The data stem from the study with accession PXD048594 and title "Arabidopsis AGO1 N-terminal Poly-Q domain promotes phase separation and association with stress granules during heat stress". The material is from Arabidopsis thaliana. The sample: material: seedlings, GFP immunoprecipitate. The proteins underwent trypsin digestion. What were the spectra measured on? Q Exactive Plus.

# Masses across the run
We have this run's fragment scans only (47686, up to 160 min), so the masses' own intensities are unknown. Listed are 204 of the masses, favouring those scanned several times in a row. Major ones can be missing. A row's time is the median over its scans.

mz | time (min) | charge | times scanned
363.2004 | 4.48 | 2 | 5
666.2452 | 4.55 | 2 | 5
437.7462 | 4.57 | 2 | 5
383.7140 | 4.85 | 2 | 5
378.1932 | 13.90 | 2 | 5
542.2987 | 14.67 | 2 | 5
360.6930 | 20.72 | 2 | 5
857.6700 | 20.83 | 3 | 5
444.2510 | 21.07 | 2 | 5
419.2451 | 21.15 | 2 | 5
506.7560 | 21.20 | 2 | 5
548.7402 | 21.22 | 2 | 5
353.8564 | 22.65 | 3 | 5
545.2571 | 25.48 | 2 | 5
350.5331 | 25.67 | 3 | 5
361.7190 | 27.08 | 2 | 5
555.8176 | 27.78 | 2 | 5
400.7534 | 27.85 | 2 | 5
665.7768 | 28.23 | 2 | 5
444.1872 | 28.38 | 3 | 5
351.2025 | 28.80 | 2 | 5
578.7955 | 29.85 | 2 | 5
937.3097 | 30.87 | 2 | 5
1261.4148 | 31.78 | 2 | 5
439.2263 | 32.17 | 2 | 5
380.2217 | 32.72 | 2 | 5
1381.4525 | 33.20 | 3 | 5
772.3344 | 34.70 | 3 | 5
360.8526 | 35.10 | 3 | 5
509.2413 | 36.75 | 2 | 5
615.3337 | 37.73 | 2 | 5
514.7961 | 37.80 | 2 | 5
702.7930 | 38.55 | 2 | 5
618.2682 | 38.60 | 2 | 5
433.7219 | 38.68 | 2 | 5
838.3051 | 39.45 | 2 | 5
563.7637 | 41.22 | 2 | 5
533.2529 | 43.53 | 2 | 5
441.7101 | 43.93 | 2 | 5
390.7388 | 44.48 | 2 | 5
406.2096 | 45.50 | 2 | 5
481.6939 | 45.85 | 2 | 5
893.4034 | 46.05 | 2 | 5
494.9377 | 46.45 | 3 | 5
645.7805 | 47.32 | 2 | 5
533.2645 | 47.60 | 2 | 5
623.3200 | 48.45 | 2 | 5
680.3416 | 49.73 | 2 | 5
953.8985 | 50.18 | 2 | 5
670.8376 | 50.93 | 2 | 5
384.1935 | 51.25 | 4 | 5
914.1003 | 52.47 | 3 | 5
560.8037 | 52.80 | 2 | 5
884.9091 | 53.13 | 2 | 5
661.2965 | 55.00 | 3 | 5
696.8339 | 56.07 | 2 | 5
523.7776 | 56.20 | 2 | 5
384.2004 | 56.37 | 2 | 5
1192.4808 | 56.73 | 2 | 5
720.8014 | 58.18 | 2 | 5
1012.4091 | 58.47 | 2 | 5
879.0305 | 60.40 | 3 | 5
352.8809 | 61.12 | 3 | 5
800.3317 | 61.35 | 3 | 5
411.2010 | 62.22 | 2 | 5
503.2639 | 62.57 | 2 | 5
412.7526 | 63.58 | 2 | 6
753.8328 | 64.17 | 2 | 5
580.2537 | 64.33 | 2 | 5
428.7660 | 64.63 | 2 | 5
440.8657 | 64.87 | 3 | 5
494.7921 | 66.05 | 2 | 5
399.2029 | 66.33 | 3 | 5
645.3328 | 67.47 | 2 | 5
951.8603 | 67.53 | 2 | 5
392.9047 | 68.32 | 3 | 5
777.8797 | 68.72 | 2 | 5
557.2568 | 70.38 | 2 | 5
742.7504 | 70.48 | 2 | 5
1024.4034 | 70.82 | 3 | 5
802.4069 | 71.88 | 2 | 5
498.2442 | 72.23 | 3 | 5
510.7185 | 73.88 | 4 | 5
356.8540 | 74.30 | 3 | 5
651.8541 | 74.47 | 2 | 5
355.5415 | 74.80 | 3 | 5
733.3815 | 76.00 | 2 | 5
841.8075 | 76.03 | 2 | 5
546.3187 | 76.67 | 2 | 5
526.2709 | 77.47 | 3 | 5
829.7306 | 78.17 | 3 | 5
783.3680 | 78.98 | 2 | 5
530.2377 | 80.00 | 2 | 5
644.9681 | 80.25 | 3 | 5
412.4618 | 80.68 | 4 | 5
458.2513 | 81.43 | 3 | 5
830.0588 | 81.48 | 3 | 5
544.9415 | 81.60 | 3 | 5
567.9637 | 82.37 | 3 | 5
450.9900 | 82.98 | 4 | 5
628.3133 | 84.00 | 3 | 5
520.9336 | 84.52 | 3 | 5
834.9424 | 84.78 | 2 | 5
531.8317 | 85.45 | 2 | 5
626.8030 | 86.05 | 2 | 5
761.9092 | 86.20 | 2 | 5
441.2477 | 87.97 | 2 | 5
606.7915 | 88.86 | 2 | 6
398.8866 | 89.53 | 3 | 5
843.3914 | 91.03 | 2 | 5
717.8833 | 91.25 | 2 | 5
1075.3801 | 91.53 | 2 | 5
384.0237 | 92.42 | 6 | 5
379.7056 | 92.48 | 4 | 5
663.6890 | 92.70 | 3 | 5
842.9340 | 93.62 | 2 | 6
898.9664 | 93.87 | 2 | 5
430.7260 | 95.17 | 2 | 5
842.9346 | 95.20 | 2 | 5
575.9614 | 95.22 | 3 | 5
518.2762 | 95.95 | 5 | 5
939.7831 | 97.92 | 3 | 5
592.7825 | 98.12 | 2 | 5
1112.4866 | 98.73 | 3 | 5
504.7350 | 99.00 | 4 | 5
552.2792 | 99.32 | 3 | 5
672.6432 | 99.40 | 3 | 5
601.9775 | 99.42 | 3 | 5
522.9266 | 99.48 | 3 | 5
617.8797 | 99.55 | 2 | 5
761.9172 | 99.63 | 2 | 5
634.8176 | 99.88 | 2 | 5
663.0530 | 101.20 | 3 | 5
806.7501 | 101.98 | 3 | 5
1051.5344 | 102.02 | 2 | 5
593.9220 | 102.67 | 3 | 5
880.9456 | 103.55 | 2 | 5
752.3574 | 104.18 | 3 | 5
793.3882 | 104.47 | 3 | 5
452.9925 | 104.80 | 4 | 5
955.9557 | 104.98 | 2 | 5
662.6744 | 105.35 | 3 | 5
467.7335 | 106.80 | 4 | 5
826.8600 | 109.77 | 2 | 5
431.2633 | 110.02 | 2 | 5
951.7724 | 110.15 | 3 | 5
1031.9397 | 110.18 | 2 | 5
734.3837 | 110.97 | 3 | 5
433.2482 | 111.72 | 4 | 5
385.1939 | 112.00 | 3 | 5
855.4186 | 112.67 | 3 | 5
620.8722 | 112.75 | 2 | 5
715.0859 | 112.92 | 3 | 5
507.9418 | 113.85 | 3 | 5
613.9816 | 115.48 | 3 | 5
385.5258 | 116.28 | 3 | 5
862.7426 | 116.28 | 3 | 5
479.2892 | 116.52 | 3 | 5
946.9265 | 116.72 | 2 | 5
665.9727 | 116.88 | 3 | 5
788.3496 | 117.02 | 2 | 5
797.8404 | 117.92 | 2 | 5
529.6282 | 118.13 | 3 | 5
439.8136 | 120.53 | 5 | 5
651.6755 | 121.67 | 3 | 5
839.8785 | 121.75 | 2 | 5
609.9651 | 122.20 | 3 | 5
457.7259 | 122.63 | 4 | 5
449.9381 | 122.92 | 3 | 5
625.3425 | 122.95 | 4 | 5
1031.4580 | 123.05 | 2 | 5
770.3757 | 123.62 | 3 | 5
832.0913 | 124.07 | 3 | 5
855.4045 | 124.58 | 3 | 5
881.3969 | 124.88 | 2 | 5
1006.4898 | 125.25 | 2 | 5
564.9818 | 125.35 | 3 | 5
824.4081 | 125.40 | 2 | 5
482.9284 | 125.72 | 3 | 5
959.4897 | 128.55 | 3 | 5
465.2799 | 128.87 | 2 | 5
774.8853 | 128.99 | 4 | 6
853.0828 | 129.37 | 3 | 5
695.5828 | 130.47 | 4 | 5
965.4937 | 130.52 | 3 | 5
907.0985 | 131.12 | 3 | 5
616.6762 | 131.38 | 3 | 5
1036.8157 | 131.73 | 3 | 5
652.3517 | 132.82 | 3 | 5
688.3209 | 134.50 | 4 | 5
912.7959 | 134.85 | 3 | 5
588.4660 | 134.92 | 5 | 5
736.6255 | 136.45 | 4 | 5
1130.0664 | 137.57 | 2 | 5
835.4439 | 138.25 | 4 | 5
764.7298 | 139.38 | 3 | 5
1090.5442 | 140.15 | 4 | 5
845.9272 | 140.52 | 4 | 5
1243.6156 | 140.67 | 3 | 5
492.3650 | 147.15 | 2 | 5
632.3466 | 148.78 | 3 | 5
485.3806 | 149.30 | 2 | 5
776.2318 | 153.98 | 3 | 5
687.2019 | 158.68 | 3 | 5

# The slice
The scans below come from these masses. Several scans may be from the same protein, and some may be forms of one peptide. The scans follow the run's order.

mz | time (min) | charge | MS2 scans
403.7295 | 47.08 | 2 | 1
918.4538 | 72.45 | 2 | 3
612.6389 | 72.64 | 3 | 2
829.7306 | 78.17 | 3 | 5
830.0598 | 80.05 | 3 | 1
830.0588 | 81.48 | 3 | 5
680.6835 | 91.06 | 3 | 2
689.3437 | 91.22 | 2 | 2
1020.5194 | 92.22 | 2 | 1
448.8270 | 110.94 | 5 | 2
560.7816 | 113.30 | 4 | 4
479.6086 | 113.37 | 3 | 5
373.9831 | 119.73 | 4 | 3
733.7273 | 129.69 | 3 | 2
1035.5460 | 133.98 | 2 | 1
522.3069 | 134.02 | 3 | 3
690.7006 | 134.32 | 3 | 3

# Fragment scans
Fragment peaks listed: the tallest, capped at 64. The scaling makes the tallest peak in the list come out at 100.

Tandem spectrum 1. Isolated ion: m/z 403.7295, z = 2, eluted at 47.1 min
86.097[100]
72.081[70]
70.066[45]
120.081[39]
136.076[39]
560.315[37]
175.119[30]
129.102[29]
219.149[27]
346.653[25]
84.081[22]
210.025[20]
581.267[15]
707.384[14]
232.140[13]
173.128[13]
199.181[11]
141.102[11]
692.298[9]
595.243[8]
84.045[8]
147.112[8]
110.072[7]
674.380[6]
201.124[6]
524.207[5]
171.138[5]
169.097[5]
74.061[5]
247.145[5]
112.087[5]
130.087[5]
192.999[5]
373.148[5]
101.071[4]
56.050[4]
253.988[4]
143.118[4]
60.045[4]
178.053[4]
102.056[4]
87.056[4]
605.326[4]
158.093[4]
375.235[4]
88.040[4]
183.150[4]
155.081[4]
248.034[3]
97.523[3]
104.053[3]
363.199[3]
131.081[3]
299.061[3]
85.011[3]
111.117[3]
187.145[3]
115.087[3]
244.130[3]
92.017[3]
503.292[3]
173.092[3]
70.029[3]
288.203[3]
Call: VFGQTVR 0.95
Source protein: Clathrin interactor EPSIN 2 (EPSIN2, Q67YI9)
Assigned peaks:
  175.119 y1
  375.235 y3
  503.292 y4
  560.315 y5
  707.384 y6
  247.145 b2
  158.093 y1-NH3
  219.149 a2
  72.081 imm. V
  74.061 imm. T
  84.045 imm. Q-NH3
  101.071 imm. Q
  112.087 imm. R-NH3
  120.081 imm. F

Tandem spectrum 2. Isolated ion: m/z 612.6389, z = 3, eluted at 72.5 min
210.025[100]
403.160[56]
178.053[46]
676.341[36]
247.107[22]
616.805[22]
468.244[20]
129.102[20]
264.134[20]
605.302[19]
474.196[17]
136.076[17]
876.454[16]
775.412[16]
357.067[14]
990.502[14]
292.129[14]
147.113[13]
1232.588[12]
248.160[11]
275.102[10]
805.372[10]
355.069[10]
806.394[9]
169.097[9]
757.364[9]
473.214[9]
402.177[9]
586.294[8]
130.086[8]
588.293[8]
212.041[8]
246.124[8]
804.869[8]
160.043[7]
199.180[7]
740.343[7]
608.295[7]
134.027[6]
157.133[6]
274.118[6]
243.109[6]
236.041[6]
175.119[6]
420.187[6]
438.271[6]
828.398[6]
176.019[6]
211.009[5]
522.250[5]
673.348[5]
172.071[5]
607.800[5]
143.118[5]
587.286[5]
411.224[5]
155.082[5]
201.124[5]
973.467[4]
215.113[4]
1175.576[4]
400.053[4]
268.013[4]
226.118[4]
Call: QYQALGGGANTVAHGYTK 0.99
Source protein: Aquaporin PIP1-1 (PIP1-1, P61837)
Assigned peaks:
  147.113 y1
  248.160 y2
  411.224 y3
  468.244 y4
  605.302 y5
  676.341 y6
  775.412 y7
  876.454 y8
  990.502 y9
  1175.576 y12
  588.293 y12^2+
  1232.588 y13
  616.805 y13^2+
  673.348 y14^2+
  292.129 b2
  420.187 b3
  129.102 y1-H2O
  130.086 y1-NH3
  973.467 y9-NH3
  607.800 y13-H2O^2+
  608.295 y13-NH3^2+
  274.118 b2-H2O
  275.102 b2-NH3
  402.177 b3-H2O
  403.160 b3-NH3
  473.214 b4-H2O
  474.196 b4-NH3
  586.294 b5-H2O
  587.286 b5-NH3
  757.364 b8-H2O
  828.398 b9-H2O
  264.134 a2
  172.071 internal-GGG
  201.124 internal-TV
  243.109 internal-GAN
  136.076 imm. Y

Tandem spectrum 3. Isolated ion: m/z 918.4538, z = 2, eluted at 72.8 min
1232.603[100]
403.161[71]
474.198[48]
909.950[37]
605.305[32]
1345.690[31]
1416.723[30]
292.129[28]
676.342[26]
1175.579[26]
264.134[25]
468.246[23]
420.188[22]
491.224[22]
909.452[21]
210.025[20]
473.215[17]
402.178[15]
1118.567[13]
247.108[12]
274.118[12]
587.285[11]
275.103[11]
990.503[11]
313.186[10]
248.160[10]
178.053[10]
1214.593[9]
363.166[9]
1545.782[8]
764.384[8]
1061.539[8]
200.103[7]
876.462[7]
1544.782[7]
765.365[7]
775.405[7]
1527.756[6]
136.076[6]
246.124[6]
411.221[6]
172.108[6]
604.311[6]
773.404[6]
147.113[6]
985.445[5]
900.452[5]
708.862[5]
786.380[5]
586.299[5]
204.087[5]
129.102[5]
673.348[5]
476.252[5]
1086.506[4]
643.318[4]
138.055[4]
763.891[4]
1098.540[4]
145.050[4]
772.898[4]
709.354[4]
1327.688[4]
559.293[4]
The same neutral mass as scan 2, in a different charge state and at about the same time. Shared peaks include that scan's y5, y6, y7, y8, y9, y12, y13 and y14^2+.
Call: QYQALGGGANTVAHGYTK 0.99
Source protein: Aquaporin PIP1-1 (PIP1-1, P61837)
Assigned peaks:
  147.113 y1
  248.160 y2
  411.221 y3
  468.246 y4
  605.305 y5
  676.342 y6
  775.405 y7
  876.462 y8
  990.503 y9
  1061.539 y10
  1118.567 y11
  1175.579 y12
  1232.603 y13
  1345.690 y14
  673.348 y14^2+
  1416.723 y15
  708.862 y15^2+
  1544.782 y16
  772.898 y16^2+
  292.129 b2
  420.188 b3
  491.224 b4
  604.311 b5
  129.102 y1-H2O
  1327.688 y14-H2O
  1527.756 y16-NH3
  763.891 y16-H2O^2+
  764.384 y16-NH3^2+
  274.118 b2-H2O
  275.103 b2-NH3
  402.178 b3-H2O
  403.161 b3-NH3
  473.215 b4-H2O
  474.198 b4-NH3
  586.299 b5-H2O
  587.285 b5-NH3
  643.318 b6-H2O
  1214.593 b13-NH3
  264.134 a2
  909.452 precursor-H2O^2+
  909.950 precursor-NH3^2+
  172.108 internal-QA-CO
  200.103 internal-QA
  313.186 internal-QAL
  363.166 internal-YQA
  476.252 internal-YQAL
  136.076 imm. Y
  773.404 y16^2+ M+1
  1545.782 y16 M+1

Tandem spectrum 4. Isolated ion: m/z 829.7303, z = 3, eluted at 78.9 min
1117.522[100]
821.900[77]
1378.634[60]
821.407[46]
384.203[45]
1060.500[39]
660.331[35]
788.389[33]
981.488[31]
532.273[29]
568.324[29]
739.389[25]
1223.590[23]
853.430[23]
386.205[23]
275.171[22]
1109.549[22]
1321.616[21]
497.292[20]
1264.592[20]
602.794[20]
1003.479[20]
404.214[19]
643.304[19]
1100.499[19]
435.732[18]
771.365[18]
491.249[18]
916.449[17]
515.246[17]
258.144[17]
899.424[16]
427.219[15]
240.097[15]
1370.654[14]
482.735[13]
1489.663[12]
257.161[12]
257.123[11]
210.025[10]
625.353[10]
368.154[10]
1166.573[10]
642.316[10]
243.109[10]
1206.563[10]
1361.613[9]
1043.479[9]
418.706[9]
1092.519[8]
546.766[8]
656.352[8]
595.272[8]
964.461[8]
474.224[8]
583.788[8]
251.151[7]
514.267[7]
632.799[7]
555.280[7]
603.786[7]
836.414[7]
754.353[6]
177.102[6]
Call: VFHLAGNNQQGGFGGSQQQQEQK 0.99
Source protein: 12S seed storage protein CRC (CRC, Q96318)
Assigned peaks:
  275.171 y2
  404.214 y3
  532.273 y4
  660.331 y5
  788.389 y6
  916.449 y7
  1003.479 y8
  1060.500 y9
  1117.522 y10
  1264.592 y11
  632.799 y11^2+
  1321.616 y12
  1378.634 y13
  384.203 b3
  568.324 b5
  739.389 b7
  853.430 b8
  427.219 b8^2+
  981.488 b9
  491.249 b9^2+
  1109.549 b10
  555.280 b10^2+
  1166.573 b11
  583.788 b11^2+
  1223.590 b12
  1370.654 b13
  257.161 y2-H2O
  258.144 y2-NH3
  386.205 y3-H2O
  514.267 y4-H2O
  515.246 y4-NH3
  642.316 y5-H2O
  643.304 y5-NH3
  771.365 y6-NH3
  899.424 y7-NH3
  1043.479 y9-NH3
  1100.499 y10-NH3
  1361.613 y13-NH3
  1489.663 y14-NH3
  418.706 b8-NH3^2+
  964.461 b9-NH3
  482.735 b9-NH3^2+
  1092.519 b10-NH3
  546.766 b10-NH3^2+
  1206.563 b12-NH3
  603.786 b12-NH3^2+
  243.109 internal-NQ
  251.151 internal-HL
  257.123 internal-QQ

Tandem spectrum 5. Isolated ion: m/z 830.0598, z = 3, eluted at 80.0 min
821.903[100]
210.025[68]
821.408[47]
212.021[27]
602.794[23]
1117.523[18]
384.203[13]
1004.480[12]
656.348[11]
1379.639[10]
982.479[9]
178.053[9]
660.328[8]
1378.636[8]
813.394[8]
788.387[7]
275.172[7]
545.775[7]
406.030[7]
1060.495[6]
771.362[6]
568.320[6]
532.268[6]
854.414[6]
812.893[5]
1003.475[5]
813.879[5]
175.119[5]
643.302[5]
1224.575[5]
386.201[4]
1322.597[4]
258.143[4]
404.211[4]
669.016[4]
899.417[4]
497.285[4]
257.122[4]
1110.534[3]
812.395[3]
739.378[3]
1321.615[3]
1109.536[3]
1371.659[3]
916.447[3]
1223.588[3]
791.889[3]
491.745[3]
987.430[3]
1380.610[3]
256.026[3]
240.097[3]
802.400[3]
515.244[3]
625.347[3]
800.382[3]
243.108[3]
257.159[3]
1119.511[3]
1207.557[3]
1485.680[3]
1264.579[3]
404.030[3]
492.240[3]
Relative to scan 4, this peptide measures about 0.99 Da heavier. Recurring here: scan 4's y6, y7, y8, y9, y10, y11, y12 and y13. Moved by the same mass, divided by the ion's charge: that scan's b8 to 854.414, b9 to 982.479, b9^2+ to 491.745, b10 to 1110.534, b12 to 1224.575.
Call: VFHLAGNN[+0.9840]QQGGFGGSQQQQEQK 0.85; VFHLAGN[+0.9840]NQQGGFGGSQQQQEQK 0.15
Source protein: 12S seed storage protein CRC (CRC, Q96318)
Assigned peaks, taking the likeliest candidate:
  275.172 y2
  404.211 y3
  532.268 y4
  660.328 y5
  788.387 y6
  916.447 y7
  1003.475 y8
  1060.495 y9
  1117.523 y10
  1264.579 y11
  1321.615 y12
  1378.636 y13
  384.203 b3
  497.285 b4
  568.320 b5
  625.347 b6
  739.378 b7
  854.414 b8
  982.479 b9
  491.745 b9^2+
  1110.534 b10
  1224.575 b12
  1371.659 b13
  1485.680 b15
  257.159 y2-H2O
  258.143 y2-NH3
  386.201 y3-H2O
  515.244 y4-NH3
  643.302 y5-NH3
  771.362 y6-NH3
  899.417 y7-NH3
  987.430 y19-H2O^2+
  1207.557 b12-NH3
  243.108 internal-AGN
  1379.639 y13 M+1

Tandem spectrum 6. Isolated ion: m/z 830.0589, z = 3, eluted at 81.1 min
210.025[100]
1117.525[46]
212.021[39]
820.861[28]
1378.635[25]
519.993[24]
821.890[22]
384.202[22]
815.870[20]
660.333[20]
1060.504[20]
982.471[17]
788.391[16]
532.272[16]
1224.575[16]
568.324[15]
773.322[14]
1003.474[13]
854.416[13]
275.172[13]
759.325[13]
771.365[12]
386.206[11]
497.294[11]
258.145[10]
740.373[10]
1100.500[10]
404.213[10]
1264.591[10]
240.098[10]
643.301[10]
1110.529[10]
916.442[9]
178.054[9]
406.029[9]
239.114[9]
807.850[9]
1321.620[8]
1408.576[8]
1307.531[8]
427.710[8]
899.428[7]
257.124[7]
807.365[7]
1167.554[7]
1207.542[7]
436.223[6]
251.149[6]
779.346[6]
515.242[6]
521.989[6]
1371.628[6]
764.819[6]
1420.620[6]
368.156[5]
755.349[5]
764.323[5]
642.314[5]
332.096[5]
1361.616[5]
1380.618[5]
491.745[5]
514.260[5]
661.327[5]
The same precursor as scan 5. A modification may sit on another residue here, which would move the fragments between the two sites. Shared peaks include scan 5's y6, y7, y8, y9, y10, y11, y12 and y13.
Call: VFHLAGN[+0.9840]NQQGGFGGSQQQQEQK 0.90; VFHLAGNN[+0.9840]QQGGFGGSQQQQEQK 0.05
Source protein: 12S seed storage protein CRC (CRC, Q96318)
Assigned peaks, taking the likeliest candidate:
  275.172 y2
  404.213 y3
  532.272 y4
  660.333 y5
  788.391 y6
  916.442 y7
  1003.474 y8
  1060.504 y9
  1117.525 y10
  1264.591 y11
  1321.620 y12
  1378.635 y13
  384.202 b3
  497.294 b4
  568.324 b5
  740.373 b7
  854.416 b8
  427.710 b8^2+
  982.471 b9
  491.745 b9^2+
  1110.529 b10
  1167.554 b11
  1224.575 b12
  1371.628 b13
  258.145 y2-NH3
  386.206 y3-H2O
  514.260 y4-H2O
  515.242 y4-NH3
  642.314 y5-H2O
  643.301 y5-NH3
  771.365 y6-NH3
  899.428 y7-NH3
  1100.500 y10-NH3
  1361.616 y13-NH3
  1207.542 b12-NH3
  251.149 internal-HL
  257.124 internal-QQ

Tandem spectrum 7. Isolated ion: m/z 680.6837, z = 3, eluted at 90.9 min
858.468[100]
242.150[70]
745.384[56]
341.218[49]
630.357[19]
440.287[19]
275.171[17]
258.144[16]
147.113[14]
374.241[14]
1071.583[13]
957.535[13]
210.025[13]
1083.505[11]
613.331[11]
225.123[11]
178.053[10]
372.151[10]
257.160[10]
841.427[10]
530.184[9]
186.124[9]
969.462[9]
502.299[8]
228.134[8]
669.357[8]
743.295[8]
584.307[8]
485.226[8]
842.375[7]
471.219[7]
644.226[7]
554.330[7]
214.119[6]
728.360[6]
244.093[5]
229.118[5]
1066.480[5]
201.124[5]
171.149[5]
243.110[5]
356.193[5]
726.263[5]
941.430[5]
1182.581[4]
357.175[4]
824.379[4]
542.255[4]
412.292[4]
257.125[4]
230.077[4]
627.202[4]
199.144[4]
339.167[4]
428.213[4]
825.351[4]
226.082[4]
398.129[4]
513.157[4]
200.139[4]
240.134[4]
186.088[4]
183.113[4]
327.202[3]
Call: IQVVNDN[+0.9840]GQNVLDQQVQK 0.95
Source protein: 12S seed storage protein CRC (CRC, Q96318)
Assigned peaks:
  147.113 y1
  275.171 y2
  374.241 y3
  502.299 y4
  630.357 y5
  745.384 y6
  858.468 y7
  957.535 y8
  1071.583 y9
  242.150 b2
  341.218 b3
  440.287 b4
  554.330 b5
  669.357 b6
  969.462 b9
  1083.505 b10
  1182.581 b11
  257.160 y2-H2O
  258.144 y2-NH3
  613.331 y5-NH3
  728.360 y6-NH3
  225.123 b2-NH3
  824.379 b8-NH3
  1066.480 b10-NH3
  412.292 a4
  171.149 internal-VV-CO
  186.088 internal-GQ
  186.124 internal-VN-CO
  199.144 internal-VV
  200.139 internal-QV-CO
  201.124 internal-LD-CO
  214.119 internal-VN
  228.134 internal-QV
  229.118 internal-LD
  230.077 internal-ND
  243.110 internal-QN
  244.093 internal-DQ
  257.125 internal-QQ
  327.202 internal-QVV
  356.193 internal-QQV
  357.175 internal-LDQ
  372.151 internal-DQQ
  428.213 internal-VVND
  471.219 internal-DQQV

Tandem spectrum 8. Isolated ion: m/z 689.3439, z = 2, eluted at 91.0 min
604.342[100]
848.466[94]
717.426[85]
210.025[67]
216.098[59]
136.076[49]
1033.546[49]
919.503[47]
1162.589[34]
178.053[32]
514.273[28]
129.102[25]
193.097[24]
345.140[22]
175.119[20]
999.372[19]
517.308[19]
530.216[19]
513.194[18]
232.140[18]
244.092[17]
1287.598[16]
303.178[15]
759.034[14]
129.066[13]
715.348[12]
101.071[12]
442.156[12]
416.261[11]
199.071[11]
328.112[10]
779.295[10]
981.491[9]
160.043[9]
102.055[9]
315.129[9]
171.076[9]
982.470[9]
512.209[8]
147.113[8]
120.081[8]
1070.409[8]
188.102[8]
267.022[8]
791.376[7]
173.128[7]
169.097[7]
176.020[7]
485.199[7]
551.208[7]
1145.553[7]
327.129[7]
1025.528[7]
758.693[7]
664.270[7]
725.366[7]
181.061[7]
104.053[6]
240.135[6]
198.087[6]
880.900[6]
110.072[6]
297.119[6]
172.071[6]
Call: TNENAMISTLAGR 0.99
Source protein: 12S seed storage protein CRC (CRC, Q96318)
Assigned peaks:
  175.119 y1
  232.140 y2
  303.178 y3
  416.261 y4
  517.308 y5
  604.342 y6
  717.426 y7
  848.466 y8
  919.503 y9
  1033.546 y10
  1162.589 y11
  216.098 b2
  345.140 b3
  530.216 b5
  1145.553 y11-NH3
  198.087 b2-H2O
  199.071 b2-NH3
  327.129 b3-H2O
  328.112 b3-NH3
  442.156 b4-NH3
  512.209 b5-H2O
  513.194 b5-NH3
  188.102 a2
  101.071 internal-AG-CO
  129.066 internal-AG
  244.092 internal-NE
  297.119 internal-ENA-H2O
  315.129 internal-ENA
  102.055 imm. E
  104.053 imm. M

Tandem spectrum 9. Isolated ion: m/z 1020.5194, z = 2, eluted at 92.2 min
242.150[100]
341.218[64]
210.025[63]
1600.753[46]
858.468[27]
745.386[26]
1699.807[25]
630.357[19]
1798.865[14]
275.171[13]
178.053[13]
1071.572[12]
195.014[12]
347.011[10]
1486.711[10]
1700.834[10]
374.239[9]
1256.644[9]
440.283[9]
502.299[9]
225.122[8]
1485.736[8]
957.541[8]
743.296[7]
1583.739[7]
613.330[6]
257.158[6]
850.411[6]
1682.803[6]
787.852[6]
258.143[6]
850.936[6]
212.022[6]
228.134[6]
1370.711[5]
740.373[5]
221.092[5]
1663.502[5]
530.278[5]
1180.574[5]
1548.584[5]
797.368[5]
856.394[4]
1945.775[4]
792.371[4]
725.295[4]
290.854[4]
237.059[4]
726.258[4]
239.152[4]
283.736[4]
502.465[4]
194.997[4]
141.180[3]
Same neutral mass as scan 7, in a different charge state. Shared peaks include scan 7's y2, y3, y4, y5, y6, y7, y8 and y9.
Call: IQVVNDN[+0.9840]GQNVLDQQVQK 0.70; IQVVN[+0.9840]DNGQNVLDQQVQK 0.25
Source protein: 12S seed storage protein CRC (CRC, Q96318)
Assigned peaks, taking the likeliest candidate:
  275.171 y2
  374.239 y3
  502.299 y4
  630.357 y5
  745.386 y6
  858.468 y7
  957.541 y8
  1071.572 y9
  1256.644 y11
  1486.711 y13
  1600.753 y14
  1699.807 y15
  850.411 y15^2+
  242.150 b2
  341.218 b3
  440.283 b4
  257.158 y2-H2O
  258.143 y2-NH3
  613.330 y5-NH3
  1583.739 y14-NH3
  792.371 y14-NH3^2+
  1682.803 y15-NH3
  225.122 b2-NH3
  228.134 internal-QV

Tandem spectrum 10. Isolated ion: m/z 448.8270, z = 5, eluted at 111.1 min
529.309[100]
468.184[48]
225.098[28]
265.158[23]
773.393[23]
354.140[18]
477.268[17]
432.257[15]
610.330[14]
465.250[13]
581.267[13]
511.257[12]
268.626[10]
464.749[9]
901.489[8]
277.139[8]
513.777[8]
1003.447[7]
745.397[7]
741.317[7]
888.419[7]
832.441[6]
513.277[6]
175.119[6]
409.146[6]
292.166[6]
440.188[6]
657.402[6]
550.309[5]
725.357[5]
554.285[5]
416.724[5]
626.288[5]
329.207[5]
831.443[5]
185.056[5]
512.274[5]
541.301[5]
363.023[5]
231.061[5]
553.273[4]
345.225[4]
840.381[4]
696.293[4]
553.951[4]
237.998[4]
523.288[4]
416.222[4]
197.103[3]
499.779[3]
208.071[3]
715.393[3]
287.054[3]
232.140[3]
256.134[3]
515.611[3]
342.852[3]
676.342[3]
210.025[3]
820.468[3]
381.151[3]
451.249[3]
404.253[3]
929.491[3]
Call: SHENIDDPARADVYKPSLGR 0.99
Source protein: 12S seed storage protein CRC (CRC, Q96318)
Assigned peaks:
  175.119 y1
  232.140 y2
  345.225 y3
  432.257 y4
  529.309 y5
  265.158 y5^2+
  657.402 y6
  329.207 y6^2+
  820.468 y7
  715.393 y13^2+
  477.268 y13^3+
  515.611 y14^3+
  553.951 y15^3+
  225.098 b2
  354.140 b3
  468.184 b4
  581.267 b5
  696.293 b6
  197.103 a2
  440.188 a4
  553.273 a5
  231.061 internal-DD
  292.166 internal-YK
  381.151 internal-HEN
  610.330 internal-PARADV
  554.285 y15^3+ M+1

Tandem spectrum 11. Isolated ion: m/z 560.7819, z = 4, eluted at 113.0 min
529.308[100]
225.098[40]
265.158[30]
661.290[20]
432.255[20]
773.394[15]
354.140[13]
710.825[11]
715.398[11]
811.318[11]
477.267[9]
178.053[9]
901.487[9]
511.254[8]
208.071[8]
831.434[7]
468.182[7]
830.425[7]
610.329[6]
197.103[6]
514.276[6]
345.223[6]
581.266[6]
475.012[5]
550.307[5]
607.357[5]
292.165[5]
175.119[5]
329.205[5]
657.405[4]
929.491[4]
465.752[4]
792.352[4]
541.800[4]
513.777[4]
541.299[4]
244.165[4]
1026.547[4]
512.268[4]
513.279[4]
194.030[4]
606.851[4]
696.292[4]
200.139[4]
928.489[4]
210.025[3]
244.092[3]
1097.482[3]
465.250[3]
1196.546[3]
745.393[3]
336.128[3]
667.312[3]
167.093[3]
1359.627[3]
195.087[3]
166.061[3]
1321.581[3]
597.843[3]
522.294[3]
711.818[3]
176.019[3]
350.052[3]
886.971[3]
The same neutral mass as scan 10, in a different charge state, but 2 min later. Shared peaks include that scan's y3, y4, y5, y5^2+, y6, y6^2+, y13^2+ and y13^3+.
Call: SHENIDDPARADVYKPSLGR 0.99
Source protein: 12S seed storage protein CRC (CRC, Q96318)
Assigned peaks:
  175.119 y1
  345.223 y3
  432.255 y4
  529.308 y5
  265.158 y5^2+
  657.405 y6
  329.205 y6^2+
  715.398 y13^2+
  477.267 y13^3+
  830.425 y15^2+
  886.971 y16^2+
  225.098 b2
  354.140 b3
  468.182 b4
  581.266 b5
  696.292 b6
  811.318 b7
  1321.581 b12
  661.290 b12^2+
  710.825 b13^2+
  792.352 b14^2+
  336.128 b3-H2O
  197.103 a2
  244.092 internal-EN
  292.165 internal-YK
  610.329 internal-PARADV

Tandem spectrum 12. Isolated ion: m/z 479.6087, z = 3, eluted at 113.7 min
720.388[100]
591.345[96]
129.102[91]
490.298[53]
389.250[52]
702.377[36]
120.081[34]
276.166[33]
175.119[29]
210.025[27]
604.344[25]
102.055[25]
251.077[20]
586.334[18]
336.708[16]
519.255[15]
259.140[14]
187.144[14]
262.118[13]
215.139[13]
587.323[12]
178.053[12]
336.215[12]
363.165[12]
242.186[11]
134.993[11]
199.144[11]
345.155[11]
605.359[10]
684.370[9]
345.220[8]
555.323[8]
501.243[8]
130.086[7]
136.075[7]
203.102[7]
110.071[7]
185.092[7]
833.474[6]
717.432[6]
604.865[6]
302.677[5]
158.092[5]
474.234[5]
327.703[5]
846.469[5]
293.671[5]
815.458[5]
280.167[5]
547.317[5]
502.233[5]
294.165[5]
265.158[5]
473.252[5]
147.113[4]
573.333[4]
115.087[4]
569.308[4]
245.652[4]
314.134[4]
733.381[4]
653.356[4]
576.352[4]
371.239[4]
Call: IKFNTLETTLTR 0.98
Source protein: 12S seed storage protein CRC (CRC, Q96318)
Assigned peaks:
  175.119 y1
  276.166 y2
  490.298 y4
  245.652 y4^2+
  591.345 y5
  720.388 y6
  833.474 y7
  242.186 b2
  389.250 b3
  604.344 b5
  302.677 b5^2+
  717.432 b6
  846.469 b7
  158.092 y1-NH3
  259.140 y2-NH3
  371.239 y3-H2O
  573.333 y5-H2O
  702.377 y6-H2O
  815.458 y7-H2O
  653.356 y11-H2O^2+
  586.334 b5-H2O
  587.323 b5-NH3
  293.671 b5-H2O^2+
  294.165 b5-NH3^2+
  576.352 a5
  185.092 internal-TT-H2O
  187.144 internal-TL-CO
  203.102 internal-TT
  215.139 internal-TL
  262.118 internal-FN
  345.155 internal-FNT-H2O
  363.165 internal-FNT
  102.055 imm. E
  120.081 imm. F

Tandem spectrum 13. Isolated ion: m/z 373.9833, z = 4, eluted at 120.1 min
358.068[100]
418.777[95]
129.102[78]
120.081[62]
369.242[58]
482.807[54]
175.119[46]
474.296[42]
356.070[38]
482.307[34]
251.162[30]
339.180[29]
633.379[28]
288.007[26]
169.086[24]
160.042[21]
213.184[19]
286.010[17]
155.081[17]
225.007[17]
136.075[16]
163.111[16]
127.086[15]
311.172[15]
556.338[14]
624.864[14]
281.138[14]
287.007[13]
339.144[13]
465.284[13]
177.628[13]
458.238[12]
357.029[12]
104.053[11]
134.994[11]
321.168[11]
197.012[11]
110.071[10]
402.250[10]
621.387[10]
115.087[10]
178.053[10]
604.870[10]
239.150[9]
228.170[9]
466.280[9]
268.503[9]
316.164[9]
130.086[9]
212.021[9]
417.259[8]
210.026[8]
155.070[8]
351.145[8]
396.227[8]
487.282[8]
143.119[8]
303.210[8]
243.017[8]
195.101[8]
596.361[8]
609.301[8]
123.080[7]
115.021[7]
Call: VKGPFQVVRPPLR 0.99
Source protein: 12S seed storage protein CRC (CRC, Q96318)
Assigned peaks:
  175.119 y1
  482.307 y4
  369.242 y6^2+
  418.777 y7^2+
  482.807 y8^2+
  556.338 y9^2+
  604.870 y10^2+
  633.379 y11^2+
  465.284 y12^3+
  228.170 b2
  621.387 y5-NH3
  474.296 y8-NH3^2+
  624.864 y11-NH3^2+
  120.081 imm. F

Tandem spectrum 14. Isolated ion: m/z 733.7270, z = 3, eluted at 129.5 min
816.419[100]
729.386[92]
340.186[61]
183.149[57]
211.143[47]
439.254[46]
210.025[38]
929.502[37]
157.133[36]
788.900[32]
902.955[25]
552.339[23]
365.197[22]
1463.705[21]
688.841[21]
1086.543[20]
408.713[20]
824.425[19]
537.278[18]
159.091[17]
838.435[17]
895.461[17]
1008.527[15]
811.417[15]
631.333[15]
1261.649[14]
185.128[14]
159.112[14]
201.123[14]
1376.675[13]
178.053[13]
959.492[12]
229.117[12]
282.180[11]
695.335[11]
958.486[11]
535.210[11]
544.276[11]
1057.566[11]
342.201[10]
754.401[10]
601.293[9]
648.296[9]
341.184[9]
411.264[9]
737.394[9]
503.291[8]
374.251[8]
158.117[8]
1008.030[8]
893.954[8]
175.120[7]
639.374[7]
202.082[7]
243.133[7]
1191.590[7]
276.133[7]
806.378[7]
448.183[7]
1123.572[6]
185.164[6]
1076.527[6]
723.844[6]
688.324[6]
Call: ALPLEVISN[+0.9840]GFQISPEEARK 0.99
Source protein: 12S seed storage protein CRC (CRC, Q96318)
Assigned peaks:
  374.251 y3
  503.291 y4
  729.386 y6
  365.197 y6^2+
  816.419 y7
  408.713 y7^2+
  929.502 y8
  1057.566 y9
  1261.649 y11
  631.333 y11^2+
  1376.675 y12
  688.841 y12^2+
  1463.705 y13
  788.900 y14^2+
  838.435 y15^2+
  902.955 y16^2+
  959.492 y17^2+
  1008.030 y18^2+
  185.128 b2
  282.180 b3
  723.844 y13-NH3^2+
  893.954 y16-H2O^2+
  157.133 a2
  183.149 internal-LP-CO
  201.123 internal-IS
  211.143 internal-LP
  229.117 internal-EV
  243.133 internal-LE
  276.133 internal-FQ
  340.186 internal-PLE
  342.201 internal-LEV
  439.254 internal-PLEV
  448.183 internal-N[+0.9840]GFQ
  552.339 internal-PLEVI
  1008.527 y18^2+ M+1

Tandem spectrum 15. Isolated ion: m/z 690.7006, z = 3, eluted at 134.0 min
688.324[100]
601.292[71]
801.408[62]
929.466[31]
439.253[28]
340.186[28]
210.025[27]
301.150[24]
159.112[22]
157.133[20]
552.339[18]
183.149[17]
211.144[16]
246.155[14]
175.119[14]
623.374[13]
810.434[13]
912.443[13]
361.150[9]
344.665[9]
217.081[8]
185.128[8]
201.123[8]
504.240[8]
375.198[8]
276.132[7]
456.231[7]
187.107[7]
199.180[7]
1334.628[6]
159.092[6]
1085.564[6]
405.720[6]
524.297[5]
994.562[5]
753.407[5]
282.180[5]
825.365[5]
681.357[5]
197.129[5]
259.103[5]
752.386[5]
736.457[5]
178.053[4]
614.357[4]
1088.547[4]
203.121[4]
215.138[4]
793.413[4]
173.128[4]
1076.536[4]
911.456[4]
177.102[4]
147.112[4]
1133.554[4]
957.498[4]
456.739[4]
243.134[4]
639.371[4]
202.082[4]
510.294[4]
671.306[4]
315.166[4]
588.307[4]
Against scan 14, this peptide measures about 129.08 Da lighter. The peaks in common include scan 14's b2 and b3. Moved by the same mass: that scan's y13 to 1334.628 (y12 here).
Call: ALPLEVISNGFQISPEEAR 0.99
Source protein: 12S seed storage protein CRC (CRC, Q96318)
Assigned peaks:
  175.119 y1
  246.155 y2
  375.198 y3
  504.240 y4
  601.292 y5
  301.150 y5^2+
  688.324 y6
  344.665 y6^2+
  801.408 y7
  929.466 y8
  1076.536 y9
  1133.554 y10
  1334.628 y12
  185.128 b2
  282.180 b3
  623.374 b6
  736.457 b7
  994.562 b10
  911.456 y8-H2O
  912.443 y8-NH3
  456.231 y8-H2O^2+
  157.133 a2
  173.128 internal-IS-CO
  183.149 internal-LP-CO
  201.123 internal-IS
  202.082 internal-SN
  211.144 internal-LP
  215.138 internal-LE-CO
  243.134 internal-LE
  259.103 internal-SNG
  276.132 internal-FQ
  315.166 internal-ISN
  340.186 internal-PLE
  439.253 internal-PLEV
  552.339 internal-PLEVI
  639.371 internal-PLEVIS

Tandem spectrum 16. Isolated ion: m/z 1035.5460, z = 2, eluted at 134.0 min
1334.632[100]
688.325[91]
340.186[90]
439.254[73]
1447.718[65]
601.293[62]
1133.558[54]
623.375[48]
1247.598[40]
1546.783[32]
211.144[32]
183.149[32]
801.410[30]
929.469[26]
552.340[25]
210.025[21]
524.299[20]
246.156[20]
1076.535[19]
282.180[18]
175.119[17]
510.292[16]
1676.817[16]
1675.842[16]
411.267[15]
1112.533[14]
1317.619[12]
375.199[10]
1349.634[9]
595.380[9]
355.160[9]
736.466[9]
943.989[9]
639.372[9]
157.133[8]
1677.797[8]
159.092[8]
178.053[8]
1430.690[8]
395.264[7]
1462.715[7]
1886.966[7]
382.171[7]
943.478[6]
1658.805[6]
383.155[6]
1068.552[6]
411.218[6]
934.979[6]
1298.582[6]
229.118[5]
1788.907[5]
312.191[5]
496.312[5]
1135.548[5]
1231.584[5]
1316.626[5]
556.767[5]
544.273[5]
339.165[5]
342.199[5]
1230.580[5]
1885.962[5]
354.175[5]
Same neutral mass as scan 15, in a different charge state and at about the same time. Recurring here: scan 15's y3, y5, y6, y7, y8, y9, y10 and y12.
Call: ALPLEVISNGFQISPEEAR 0.99
Source protein: 12S seed storage protein CRC (CRC, Q96318)
Assigned peaks:
  175.119 y1
  246.156 y2
  375.199 y3
  601.293 y5
  688.325 y6
  801.410 y7
  929.469 y8
  1076.535 y9
  1133.558 y10
  1247.598 y11
  1334.632 y12
  1447.718 y13
  1546.783 y14
  1788.907 y16
  1885.962 y17
  943.478 y17^2+
  282.180 b3
  395.264 b4
  623.375 b6
  736.466 b7
  1230.580 y11-NH3
  1316.626 y12-H2O
  1430.690 y13-NH3
  1658.805 y15-NH3
  934.979 y17-NH3^2+
  157.133 a2
  595.380 a6
  183.149 internal-LP-CO
  211.144 internal-LP
  229.118 internal-EV
  340.186 internal-PLE
  342.199 internal-LEV
  439.254 internal-PLEV
  552.340 internal-PLEVI
  639.372 internal-PLEVIS
  1231.584 y11-NH3 M+1
  1886.966 y17 M+1

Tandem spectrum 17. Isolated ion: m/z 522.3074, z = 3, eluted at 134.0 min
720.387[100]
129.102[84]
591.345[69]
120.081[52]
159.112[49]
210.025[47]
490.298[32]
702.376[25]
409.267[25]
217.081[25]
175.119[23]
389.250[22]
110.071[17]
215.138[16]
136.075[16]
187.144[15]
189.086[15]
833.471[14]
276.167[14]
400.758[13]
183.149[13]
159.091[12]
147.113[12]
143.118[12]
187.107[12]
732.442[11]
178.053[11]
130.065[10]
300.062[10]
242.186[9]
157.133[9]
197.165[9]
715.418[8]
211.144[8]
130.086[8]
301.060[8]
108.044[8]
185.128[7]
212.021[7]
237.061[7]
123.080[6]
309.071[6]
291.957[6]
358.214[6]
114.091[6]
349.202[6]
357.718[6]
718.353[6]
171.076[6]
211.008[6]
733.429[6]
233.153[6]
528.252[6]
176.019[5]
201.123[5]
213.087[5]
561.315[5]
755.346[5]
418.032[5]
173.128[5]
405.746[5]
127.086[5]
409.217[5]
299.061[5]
Relative to scan 12, this peptide measures about 128.10 Da heavier. Recurring here: scan 12's y1, y2, y4, y5, y6 and y7. Shifted by that mass: that scan's b5 to 732.442 (b6 here).
Call: KIKFNTLETTLTR 0.99
Source protein: 12S seed storage protein CRC (CRC, Q96318)
Assigned peaks:
  175.119 y1
  276.167 y2
  389.250 y3
  490.298 y4
  591.345 y5
  720.387 y6
  833.471 y7
  242.186 b2
  732.442 b6
  702.376 y6-H2O
  715.418 b6-NH3
  357.718 b6-H2O^2+
  358.214 b6-NH3^2+
  120.081 imm. F

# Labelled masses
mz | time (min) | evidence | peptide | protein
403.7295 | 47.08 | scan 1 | VFGQTVR | EPSIN2
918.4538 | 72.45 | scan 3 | QYQALGGGANTVAHGYTK | PIP1-1
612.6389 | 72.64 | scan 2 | QYQALGGGANTVAHGYTK | PIP1-1
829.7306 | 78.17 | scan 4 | VFHLAGNNQQGGFGGSQQQQEQK | CRC
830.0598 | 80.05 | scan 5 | VFHLAGNN[+0.9840]QQGGFGGSQQQQEQK (site uncertain) | CRC
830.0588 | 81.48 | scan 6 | VFHLAGN[+0.9840]NQQGGFGGSQQQQEQK (site uncertain) | CRC
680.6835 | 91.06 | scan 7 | IQVVNDN[+0.9840]GQNVLDQQVQK | CRC
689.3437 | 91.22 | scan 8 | TNENAMISTLAGR | CRC
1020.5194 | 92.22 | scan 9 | IQVVNDN[+0.9840]GQNVLDQQVQK (site uncertain) | CRC
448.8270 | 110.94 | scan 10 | SHENIDDPARADVYKPSLGR | CRC
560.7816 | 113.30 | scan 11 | SHENIDDPARADVYKPSLGR | CRC
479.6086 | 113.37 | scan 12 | IKFNTLETTLTR | CRC
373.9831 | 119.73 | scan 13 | VKGPFQVVRPPLR | CRC
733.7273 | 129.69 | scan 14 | ALPLEVISN[+0.9840]GFQISPEEARK | CRC
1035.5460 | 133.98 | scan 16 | ALPLEVISNGFQISPEEAR | CRC
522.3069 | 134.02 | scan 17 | KIKFNTLETTLTR | CRC
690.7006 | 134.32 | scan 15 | ALPLEVISNGFQISPEEAR | CRC

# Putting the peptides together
- Scans 4, 5, 6, 7, 8, 9, 10, 11, 12, 13, 14, 15, 16 and 17: 9 peptides of 12S seed storage protein CRC (CRC, Q96318). These scans cover residues 244-266, 304-316, 344-363, 414-431, 459-471 and 477-508 of its 524 residues.